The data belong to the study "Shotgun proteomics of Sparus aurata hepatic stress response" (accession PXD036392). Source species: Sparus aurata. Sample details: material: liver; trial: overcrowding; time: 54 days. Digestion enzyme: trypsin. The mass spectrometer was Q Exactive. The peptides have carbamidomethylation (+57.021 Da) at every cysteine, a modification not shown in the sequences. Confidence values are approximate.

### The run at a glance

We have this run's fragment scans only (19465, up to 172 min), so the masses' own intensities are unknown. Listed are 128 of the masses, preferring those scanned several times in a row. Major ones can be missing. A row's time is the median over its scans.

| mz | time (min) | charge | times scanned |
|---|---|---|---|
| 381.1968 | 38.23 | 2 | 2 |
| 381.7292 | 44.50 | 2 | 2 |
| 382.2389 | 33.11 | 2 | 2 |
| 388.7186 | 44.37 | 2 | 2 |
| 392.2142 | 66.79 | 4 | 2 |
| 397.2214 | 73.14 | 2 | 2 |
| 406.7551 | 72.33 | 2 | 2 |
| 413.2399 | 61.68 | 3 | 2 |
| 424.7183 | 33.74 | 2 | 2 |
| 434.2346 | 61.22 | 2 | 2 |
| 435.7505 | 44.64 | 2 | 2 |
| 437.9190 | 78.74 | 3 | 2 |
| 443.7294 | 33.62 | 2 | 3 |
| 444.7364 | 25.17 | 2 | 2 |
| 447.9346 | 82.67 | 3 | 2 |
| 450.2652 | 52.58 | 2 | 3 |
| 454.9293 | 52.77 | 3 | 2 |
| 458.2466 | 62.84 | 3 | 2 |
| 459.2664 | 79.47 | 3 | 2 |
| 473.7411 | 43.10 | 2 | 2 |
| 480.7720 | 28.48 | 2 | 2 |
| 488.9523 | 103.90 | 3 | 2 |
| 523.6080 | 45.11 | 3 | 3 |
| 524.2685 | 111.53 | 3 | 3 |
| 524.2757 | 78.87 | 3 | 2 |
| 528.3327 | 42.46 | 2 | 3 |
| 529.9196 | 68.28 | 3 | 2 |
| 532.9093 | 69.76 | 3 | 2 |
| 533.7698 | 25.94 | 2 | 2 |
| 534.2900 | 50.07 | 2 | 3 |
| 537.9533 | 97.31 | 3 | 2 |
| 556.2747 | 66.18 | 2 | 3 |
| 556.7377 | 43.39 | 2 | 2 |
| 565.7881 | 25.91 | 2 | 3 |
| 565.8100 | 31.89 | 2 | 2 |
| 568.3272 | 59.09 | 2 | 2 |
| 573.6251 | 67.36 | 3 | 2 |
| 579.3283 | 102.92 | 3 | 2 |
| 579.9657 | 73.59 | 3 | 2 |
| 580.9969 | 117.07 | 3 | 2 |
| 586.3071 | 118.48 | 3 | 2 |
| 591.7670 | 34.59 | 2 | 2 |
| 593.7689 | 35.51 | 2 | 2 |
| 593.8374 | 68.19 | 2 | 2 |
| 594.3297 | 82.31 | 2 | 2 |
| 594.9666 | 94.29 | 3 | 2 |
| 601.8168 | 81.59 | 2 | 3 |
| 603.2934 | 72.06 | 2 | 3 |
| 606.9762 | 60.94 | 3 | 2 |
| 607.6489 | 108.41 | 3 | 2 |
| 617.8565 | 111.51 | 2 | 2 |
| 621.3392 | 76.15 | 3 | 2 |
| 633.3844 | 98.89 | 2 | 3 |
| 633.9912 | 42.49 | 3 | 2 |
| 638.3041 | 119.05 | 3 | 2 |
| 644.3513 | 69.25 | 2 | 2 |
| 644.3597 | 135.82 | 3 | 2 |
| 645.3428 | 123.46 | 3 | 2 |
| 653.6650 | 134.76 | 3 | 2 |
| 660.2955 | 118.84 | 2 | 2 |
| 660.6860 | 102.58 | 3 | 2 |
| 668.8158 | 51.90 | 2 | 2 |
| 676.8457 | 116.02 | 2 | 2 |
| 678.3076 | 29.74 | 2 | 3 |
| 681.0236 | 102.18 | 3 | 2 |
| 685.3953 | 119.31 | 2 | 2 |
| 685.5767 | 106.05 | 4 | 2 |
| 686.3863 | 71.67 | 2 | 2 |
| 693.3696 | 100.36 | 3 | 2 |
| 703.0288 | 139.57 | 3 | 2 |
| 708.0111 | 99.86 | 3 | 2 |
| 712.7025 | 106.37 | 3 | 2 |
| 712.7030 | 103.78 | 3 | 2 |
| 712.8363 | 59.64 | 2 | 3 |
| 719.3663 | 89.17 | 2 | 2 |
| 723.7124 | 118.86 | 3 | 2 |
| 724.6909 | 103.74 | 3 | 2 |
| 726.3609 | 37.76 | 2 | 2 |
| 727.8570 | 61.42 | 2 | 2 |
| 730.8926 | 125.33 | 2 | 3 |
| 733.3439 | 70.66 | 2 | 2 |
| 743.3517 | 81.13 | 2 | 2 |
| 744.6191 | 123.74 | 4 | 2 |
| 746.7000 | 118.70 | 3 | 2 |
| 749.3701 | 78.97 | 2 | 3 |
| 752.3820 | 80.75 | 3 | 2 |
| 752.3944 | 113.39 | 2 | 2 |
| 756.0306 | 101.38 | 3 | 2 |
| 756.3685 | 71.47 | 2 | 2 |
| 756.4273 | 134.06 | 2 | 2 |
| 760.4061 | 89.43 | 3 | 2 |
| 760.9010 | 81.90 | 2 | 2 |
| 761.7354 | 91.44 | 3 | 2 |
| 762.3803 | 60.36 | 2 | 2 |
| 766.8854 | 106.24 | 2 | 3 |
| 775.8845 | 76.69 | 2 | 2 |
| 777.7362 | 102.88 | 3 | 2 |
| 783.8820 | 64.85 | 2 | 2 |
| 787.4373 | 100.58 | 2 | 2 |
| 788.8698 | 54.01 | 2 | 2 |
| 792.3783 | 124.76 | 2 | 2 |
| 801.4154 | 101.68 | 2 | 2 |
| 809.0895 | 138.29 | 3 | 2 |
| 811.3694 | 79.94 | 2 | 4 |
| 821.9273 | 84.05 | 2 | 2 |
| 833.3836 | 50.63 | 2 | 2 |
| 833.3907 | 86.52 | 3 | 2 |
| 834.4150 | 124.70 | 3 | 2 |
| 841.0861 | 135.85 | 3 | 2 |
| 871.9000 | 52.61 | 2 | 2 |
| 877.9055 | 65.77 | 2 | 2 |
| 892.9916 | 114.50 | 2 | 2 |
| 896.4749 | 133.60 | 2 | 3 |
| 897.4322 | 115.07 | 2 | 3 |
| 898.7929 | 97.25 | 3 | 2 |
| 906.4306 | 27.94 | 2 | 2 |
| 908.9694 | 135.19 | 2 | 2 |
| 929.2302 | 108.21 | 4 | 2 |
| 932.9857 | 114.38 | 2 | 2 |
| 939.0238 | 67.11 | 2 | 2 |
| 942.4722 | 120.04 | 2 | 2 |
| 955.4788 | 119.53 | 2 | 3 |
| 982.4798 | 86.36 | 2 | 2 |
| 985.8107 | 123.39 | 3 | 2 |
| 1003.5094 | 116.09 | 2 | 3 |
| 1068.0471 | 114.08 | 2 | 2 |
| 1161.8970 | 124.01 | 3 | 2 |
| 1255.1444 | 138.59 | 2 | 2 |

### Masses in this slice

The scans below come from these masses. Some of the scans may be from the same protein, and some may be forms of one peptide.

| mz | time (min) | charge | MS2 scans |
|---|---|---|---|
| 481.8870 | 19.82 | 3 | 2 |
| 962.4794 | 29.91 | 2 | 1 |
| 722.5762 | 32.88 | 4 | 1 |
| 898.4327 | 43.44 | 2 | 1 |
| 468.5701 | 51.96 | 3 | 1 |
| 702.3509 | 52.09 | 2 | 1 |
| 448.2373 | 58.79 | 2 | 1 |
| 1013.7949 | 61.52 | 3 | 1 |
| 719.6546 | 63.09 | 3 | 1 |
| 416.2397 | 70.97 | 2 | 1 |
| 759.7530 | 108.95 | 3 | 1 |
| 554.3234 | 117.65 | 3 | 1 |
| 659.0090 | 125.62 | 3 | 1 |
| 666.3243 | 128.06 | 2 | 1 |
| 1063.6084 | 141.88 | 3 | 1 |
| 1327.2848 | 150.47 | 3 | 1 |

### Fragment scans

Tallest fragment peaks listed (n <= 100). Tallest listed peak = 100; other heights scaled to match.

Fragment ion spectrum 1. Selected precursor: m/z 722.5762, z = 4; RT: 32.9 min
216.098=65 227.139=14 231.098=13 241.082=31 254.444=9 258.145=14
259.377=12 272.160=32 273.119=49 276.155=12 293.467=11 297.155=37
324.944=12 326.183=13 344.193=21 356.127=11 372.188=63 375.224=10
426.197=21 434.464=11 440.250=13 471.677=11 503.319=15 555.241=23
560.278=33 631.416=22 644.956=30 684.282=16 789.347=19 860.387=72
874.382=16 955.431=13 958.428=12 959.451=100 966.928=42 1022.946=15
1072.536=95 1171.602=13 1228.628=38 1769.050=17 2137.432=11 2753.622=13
Assigned peaks: 276.155 y2 +EK, 375.224 y3 +V, 503.319 y4 +K, 631.416 y5 +K, 560.278 y9^2, 966.928 y16^2, 644.956 y16^3, 272.160 b3 +TAV, 440.250 b5 +PA, 955.431 b9, 258.145 y2-H2O, 874.382 y14-NH3^2, 958.428 y16-NH3^2, 1022.946 y17-NH3^2, 297.155 int(PAQ), 426.197 int(PAQE), 555.241 int(PAQEE), 684.282 int(PAQEEE)
Putative peptide: TAVPAQEEEPAEEEEEEDEDKKVEK (prob. 90%)
Source protein: Eukaryotic translation initiation factor 4 gamma, 1a (EIF4G1, A0A671UT41)

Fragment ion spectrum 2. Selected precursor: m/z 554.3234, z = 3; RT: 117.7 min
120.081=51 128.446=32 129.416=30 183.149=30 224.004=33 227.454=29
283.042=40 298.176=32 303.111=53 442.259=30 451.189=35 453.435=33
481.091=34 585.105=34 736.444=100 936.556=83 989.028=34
Assigned peaks: 736.444 y6, 936.556 y8 +SL, 303.111 b3 +MGN, 298.176 int(PLS)
Putative peptide: MGNIVPLSLPHITIR (prob. 60%)
Source protein: Cytochrome P450, family 2, subfamily P, polypeptide 6 (LOC115591593, A0A671V956), if the peptide is right

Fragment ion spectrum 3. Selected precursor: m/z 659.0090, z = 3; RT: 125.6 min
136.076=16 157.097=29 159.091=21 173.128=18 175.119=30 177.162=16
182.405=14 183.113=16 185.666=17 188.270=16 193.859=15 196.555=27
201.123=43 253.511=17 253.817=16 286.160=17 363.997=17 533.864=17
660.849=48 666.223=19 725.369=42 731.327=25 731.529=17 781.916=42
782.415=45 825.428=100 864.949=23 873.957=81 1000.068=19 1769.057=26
Assigned peaks: 175.119 y1 +R, 660.849 y11^2, 725.369 y12^2 +E, 781.916 y13^2 +I, 825.428 y14^2 +S, 873.957 y15^2 +P, 864.949 y15-H2O^2, 201.123 a2, 782.415 y13^2 M+1
Putative peptide: EVPSIETLSVEMESLRR (prob. 90%)
Source protein: ethanolamine kinase (LOC115587356, A0A671YJH0)

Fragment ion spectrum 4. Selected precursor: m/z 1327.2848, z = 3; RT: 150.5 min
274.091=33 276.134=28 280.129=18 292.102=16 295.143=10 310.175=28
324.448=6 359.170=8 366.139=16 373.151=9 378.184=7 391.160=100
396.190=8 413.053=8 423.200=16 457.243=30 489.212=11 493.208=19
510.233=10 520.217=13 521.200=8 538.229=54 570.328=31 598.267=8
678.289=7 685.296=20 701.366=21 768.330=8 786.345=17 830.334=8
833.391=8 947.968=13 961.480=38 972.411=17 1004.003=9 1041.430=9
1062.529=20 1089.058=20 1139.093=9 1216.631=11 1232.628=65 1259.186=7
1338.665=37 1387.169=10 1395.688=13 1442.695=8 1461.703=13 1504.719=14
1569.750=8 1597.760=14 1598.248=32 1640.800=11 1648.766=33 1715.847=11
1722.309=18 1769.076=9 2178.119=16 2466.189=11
Assigned peaks: 310.175 y2 +YK, 457.243 y3 +F, 570.328 y4 +L, 701.366 y5 +M, 961.480 y7 +PY, 1062.529 y8 +T, 1232.628 y10 +GI, 1004.003 y16^2, 1089.058 y18^2 +GL, 1338.665 y23^2, 1395.688 y24^2 +N, 1504.719 y26^2 +SM, 1597.760 y28^2 +GE, 391.160 b3 +DFQ, 538.229 b4 +F, 685.296 b5 +F, 786.345 b6 +T, 972.411 b8 +GE, 1387.169 y24-NH3^2, 373.151 b3-H2O, 520.217 b4-H2O, 521.200 b4-NH3, 768.330 b6-H2O, 1041.430 b9-H2O, 510.233 a4, 276.134 int(FQ), 295.143 int(FF), 396.190 int(FFT), 423.200 int(FQF), 493.208 int(TPYM), 1598.248 y28^2 M+1
Putative peptide: DFQFFTGESMNPDGMVGLLNFREDGITPYMLFYK (prob. 90%)
Source protein: Translationally-controlled tumor protein homolog (TPT1, A0A671WRH3)

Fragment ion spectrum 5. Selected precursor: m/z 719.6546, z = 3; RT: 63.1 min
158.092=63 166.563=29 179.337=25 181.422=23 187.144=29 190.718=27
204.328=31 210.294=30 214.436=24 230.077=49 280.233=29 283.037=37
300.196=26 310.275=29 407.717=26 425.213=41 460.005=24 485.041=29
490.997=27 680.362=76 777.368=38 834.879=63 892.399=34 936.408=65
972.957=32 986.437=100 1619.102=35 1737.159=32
Assigned peaks: 425.213 y3 +SYR, 777.368 y12^2, 834.879 y13^2 +D, 892.399 y14^2 +D, 986.437 y16^2 +TS, 158.092 a2
Putative peptide: NATSDDTQEREIAWDSYR (prob. 90%)
Source protein: Starch-binding domain-containing protein 1 (stbd1, A0A671W389)

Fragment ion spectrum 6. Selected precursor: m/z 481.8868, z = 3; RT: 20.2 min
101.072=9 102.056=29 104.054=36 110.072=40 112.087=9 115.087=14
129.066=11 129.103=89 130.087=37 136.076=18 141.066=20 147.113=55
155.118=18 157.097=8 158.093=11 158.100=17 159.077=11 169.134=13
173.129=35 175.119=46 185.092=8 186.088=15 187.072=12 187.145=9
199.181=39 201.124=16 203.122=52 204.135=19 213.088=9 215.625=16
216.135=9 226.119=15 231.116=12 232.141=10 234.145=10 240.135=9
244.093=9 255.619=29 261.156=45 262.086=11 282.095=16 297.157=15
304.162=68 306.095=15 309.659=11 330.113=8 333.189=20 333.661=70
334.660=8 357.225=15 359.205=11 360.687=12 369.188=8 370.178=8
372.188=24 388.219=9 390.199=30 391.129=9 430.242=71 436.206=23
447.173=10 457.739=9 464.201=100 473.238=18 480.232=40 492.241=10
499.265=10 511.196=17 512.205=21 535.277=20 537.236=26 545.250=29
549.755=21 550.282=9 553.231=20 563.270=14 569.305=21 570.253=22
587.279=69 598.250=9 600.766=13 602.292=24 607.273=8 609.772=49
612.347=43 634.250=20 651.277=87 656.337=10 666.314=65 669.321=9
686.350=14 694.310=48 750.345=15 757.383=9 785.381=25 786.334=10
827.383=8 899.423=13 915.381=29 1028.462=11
Assigned peaks: none made
Putative peptide: none found

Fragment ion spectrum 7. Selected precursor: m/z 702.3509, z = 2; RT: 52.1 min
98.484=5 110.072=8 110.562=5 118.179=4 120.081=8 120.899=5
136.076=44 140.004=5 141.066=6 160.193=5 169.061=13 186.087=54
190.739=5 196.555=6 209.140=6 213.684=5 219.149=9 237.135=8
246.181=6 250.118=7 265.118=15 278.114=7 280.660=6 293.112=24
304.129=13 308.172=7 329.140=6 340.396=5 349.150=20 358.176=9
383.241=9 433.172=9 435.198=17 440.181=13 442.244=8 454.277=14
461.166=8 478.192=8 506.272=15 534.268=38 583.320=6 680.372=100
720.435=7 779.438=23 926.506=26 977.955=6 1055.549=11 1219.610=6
Assigned peaks: 246.181 y2 +VK, 383.241 y3 +H, 454.277 y4 +A, 583.320 y5 +E, 680.372 y6 +P, 779.438 y7 +V, 926.506 y8 +F, 1055.549 y9 +E, 186.087 b2 +AN, 349.150 b3 +Y, 478.192 b4 +E, 169.061 b2-NH3, 461.166 b4-NH3, 209.140 int(HV-CO), 237.135 int(HV), 250.118 int(NY-CO), 265.118 int(YE-CO), 278.114 int(NY), 293.112 int(YE), 308.172 int(AHV), 435.198 int(PEAH), 440.181 int(YEF), 534.268 int(PEAHV), 110.072 imm. H, 120.081 imm. F, 136.076 imm. Y
Putative peptide: ANYEFVPEAHVK (prob. 99%)
Source protein: a variant or close relative of Sulfotransferase (LOC115575714, A0A671Z0J8)

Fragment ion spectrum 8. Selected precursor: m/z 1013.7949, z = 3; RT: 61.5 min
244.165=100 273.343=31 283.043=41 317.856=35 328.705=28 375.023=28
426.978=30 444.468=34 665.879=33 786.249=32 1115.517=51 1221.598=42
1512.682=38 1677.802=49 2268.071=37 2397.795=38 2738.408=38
Assigned peaks: 244.165 y2 +PK, 1221.598 y12, 1677.802 y16, 1115.517 b11
Putative peptide: EKSEDAPSTAVSCPTEESTTMQAATSVPK (prob. 60%)
Source protein: Eukaryotic translation initiation factor 4 gamma, 1a (EIF4G1, A0A671UT41), if the peptide is right

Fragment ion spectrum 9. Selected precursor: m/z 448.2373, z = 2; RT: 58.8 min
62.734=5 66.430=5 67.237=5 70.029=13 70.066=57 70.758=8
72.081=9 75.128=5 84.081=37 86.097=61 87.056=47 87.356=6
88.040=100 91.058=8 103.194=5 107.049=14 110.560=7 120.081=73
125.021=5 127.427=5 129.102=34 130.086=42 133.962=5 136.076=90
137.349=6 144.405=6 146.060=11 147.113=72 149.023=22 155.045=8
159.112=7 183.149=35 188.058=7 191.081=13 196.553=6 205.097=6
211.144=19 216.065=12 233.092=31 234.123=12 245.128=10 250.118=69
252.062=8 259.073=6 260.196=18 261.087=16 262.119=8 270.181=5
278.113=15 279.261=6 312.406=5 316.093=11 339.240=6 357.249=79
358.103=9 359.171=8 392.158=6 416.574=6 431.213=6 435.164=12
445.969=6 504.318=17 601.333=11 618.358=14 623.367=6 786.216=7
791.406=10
Assigned peaks: 147.113 y1 +K, 260.196 y2 +I, 357.249 y3 +P, 504.318 y4 +F, 618.358 y5 +N, 278.113 b2 +NY, 392.158 b3 +N, 129.102 y1-H2O, 130.086 y1-NH3, 339.240 y3-H2O, 601.333 y5-NH3, 261.087 b2-NH3, 87.056 a1, 250.118 a2, 183.149 int(PI-CO), 211.144 int(PI), 234.123 int(NF-CO), 245.128 int(FP), 262.119 int(NF), 359.171 int(NFP), 70.066 imm. P, 84.081 imm. K-NH3, 86.097 imm. L/I, 120.081 imm. F, 136.076 imm. Y
Putative peptide: NYNFPIK (prob. 99%)
Source protein: Sulfotransferase (LOC115575714, A0A671Z0J8)

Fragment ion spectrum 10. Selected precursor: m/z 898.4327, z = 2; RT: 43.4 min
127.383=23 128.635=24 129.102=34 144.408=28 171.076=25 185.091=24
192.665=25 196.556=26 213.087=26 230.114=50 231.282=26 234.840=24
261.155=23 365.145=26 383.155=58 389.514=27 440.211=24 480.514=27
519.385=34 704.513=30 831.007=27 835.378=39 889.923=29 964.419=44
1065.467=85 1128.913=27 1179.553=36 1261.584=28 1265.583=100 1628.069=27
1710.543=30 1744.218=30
Assigned peaks: 261.155 y2 +NK, 835.378 y7, 964.419 y8 +E, 1065.467 y9 +T, 1265.583 y11 +SL, 230.114 b2 +QT, 129.102 y1-H2O, 213.087 b2-NH3, 889.923 prec-NH3^2
Putative peptide: QTSTLSLTEENTETNK (prob. 90%)
Source protein: Starch-binding domain-containing protein 1 (stbd1, A0A671W389)

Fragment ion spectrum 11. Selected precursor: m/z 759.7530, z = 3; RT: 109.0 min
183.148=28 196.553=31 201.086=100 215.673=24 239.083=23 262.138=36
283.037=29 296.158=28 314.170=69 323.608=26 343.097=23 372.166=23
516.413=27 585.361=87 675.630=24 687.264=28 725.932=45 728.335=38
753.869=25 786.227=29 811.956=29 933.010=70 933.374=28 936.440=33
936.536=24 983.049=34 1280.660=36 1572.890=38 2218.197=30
Assigned peaks: 262.138 y2 +DK, 585.361 y5 +PLL, 725.932 y13^2, 811.956 y15^2 +GD, 933.010 y17^2 +NQ, 201.086 b2 +EA, 314.170 b3 +L, 296.158 b3-H2O
Putative peptide: EALVNQGDSLVDRPVVPLLDK (prob. 90%)
Source protein: Cytochrome P450, family 2, subfamily P, polypeptide 6 (LOC115591593, A0A671V956)

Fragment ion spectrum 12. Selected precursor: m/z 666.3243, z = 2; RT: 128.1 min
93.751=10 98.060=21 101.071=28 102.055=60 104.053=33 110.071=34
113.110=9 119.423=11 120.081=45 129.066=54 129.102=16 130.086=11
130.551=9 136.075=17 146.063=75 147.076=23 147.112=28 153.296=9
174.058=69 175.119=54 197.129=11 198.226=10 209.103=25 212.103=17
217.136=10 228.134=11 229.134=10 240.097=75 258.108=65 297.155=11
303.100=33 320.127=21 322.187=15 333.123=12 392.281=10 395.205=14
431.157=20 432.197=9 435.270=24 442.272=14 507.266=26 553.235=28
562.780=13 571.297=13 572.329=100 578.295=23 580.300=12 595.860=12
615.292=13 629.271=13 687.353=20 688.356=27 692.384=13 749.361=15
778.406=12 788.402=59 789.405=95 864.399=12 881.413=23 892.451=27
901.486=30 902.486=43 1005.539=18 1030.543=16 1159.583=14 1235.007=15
Assigned peaks: 175.119 y1 +R, 322.187 y2 +F, 435.270 y3 +L, 572.329 y4 +H, 687.353 y5 +D, 788.402 y6 +T, 901.486 y7 +I, 174.058 b1 +[+42.0106]-M, 303.100 b2 +E, 431.157 b3 +Q, 146.063 a1, 101.071 imm. Q, 102.055 imm. E, 104.053 imm. M, 110.071 imm. H, 120.081 imm. F
Putative peptide: [+42.0106]-MEQITDHLFR (prob. 99%)
Source protein: a variant or close relative of Sulfotransferase (LOC115575714, A0A671Z0J8)

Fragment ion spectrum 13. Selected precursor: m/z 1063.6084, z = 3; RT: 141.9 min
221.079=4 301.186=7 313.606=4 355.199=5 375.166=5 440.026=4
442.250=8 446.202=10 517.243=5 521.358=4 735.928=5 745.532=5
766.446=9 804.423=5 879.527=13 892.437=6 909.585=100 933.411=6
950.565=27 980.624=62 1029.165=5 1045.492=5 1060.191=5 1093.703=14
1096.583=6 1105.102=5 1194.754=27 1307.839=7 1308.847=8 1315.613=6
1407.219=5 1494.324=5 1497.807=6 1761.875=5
Assigned peaks: 909.585 y8, 980.624 y9 +A, 1093.703 y10 +L, 1194.754 y11 +T, 1307.839 y12 +L, 355.199 b3 +KPE, 766.446 b7, 879.527 b8 +I, 950.565 b9 +A, 1105.102 b21^2, 804.423 b16-NH3^2, 1096.583 b21-NH3^2, 375.166 int(PYN), 446.202 int(APYN), 1308.847 y12 M+1
Putative peptide: KPEIAQVIAPYNATGAEQLTLAPGQLILIR (prob. 90%)
Source protein: Intersectin 1 (ITSN1, A0A671WMD2)

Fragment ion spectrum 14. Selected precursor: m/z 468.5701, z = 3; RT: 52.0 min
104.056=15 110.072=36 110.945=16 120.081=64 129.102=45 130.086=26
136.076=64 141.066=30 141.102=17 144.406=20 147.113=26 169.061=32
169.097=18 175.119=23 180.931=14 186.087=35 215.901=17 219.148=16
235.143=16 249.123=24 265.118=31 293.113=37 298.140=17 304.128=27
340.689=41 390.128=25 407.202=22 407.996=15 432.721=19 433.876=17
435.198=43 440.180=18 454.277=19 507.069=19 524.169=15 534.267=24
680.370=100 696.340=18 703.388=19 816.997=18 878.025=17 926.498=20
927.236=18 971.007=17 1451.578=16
The same neutral mass as scan 7, at another charge and at about the same time. The peaks in common include that scan's b2, y4 and y6.
Assigned peaks: 147.113 y1 +K, 454.277 y4 +AHV, 680.370 y6 +PE, 340.689 y6^2, 186.087 b2 +AN, 129.102 y1-H2O, 130.086 y1-NH3, 169.061 b2-NH3, 298.140 int(PEA), 435.198 int(PEAH), 440.180 int(YEF), 534.267 int(PEAHV), 110.072 imm. H, 120.081 imm. F, 136.076 imm. Y
Putative peptide: ANYEFVPEAHVK (prob. 90%)
Source protein: a variant or close relative of Sulfotransferase (LOC115575714, A0A671Z0J8)

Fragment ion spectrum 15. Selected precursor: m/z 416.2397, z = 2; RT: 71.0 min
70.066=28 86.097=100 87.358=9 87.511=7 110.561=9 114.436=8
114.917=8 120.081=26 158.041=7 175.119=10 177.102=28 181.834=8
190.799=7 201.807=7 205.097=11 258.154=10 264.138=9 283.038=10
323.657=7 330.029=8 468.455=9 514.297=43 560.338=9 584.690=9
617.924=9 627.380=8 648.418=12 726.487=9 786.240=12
Assigned peaks: 175.119 y1 +R, 514.297 y4 +PLE, 627.380 y5 +I, 205.097 b2 +GF, 177.102 a2, 70.066 imm. P, 86.097 imm. L/I, 120.081 imm. F
Putative peptide: GFIPLER (prob. 95%)
Source protein: Starch-binding domain-containing protein 1 (stbd1, A0A671W389)

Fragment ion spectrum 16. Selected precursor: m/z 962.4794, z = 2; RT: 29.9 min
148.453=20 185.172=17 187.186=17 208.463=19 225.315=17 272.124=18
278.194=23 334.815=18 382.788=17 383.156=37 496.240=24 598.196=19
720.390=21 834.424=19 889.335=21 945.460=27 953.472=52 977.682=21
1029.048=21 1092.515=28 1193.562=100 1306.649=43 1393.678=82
Against scan 10, the neutral mass is about 128.09 Da heavier. Moved by the same mass: that scan's y8 to 1092.515 (y9 here), y9 to 1193.562 (y10 here), y11 to 1393.678 (y12 here).
Assigned peaks: 720.390 y6, 834.424 y7 +N, 1092.515 y9 +EE, 1193.562 y10 +T, 1306.649 y11 +L, 1393.678 y12 +S, 945.460 y8-H2O, 953.472 prec-H2O^2
Putative peptide: QTSTLSLTEENTETNKK (prob. 90%)
Source protein: Starch-binding domain-containing protein 1 (stbd1, A0A671W389)

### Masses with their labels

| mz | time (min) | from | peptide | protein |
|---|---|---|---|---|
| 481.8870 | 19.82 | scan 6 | unlabelled | - |
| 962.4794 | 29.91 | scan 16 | QTSTLSLTEENTETNKK | stbd1 |
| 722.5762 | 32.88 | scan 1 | TAVPAQEEEPAEEEEEEDEDKKVEK | EIF4G1 |
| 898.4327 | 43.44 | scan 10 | QTSTLSLTEENTETNK | stbd1 |
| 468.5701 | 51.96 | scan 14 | ANYEFVPEAHVK | a variant or close relative of Sulfotransferase (A0A671Z0J8) |
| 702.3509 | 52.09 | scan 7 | ANYEFVPEAHVK | a variant or close relative of Sulfotransferase (A0A671Z0J8) |
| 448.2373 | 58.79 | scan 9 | NYNFPIK | Sulfotransferase (A0A671Z0J8) |
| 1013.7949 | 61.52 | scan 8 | EKSEDAPSTAVSCPTEESTTMQAATSVPK (uncertain) | EIF4G1, if the peptide is right |
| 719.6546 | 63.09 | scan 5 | NATSDDTQEREIAWDSYR | stbd1 |
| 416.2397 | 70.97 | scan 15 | GFIPLER | stbd1 |
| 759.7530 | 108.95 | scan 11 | EALVNQGDSLVDRPVVPLLDK | Cytochrome P450, family 2, subfamily P, polypeptide 6 (A0A671V956) |
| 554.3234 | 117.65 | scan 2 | MGNIVPLSLPHITIR (uncertain) | Cytochrome P450, family 2, subfamily P, polypeptide 6 (A0A671V956), if the peptide is right |
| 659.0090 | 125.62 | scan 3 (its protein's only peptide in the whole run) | EVPSIETLSVEMESLRR | ethanolamine kinase (A0A671YJH0) (rests on one peptide) |
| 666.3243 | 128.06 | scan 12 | [+42.0106]-MEQITDHLFR | a variant or close relative of Sulfotransferase (A0A671Z0J8) |
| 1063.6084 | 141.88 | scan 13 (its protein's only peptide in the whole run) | KPEIAQVIAPYNATGAEQLTLAPGQLILIR | ITSN1 (rests on one peptide) |
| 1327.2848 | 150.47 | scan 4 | DFQFFTGESMNPDGMVGLLNFREDGITPYMLFYK | TPT1 |

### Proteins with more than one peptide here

- Scans 5, 10, 15 and 16: 4 peptides of Starch-binding domain-containing protein 1 (stbd1, A0A671W389). These scans cover residues 133-150, 1093-1109 and 1151-1157 of its 1215 residues.
- Scans 7, 9, 12 and 14: 3 peptides of Sulfotransferase (LOC115575714, A0A671Z0J8) or of its close relatives.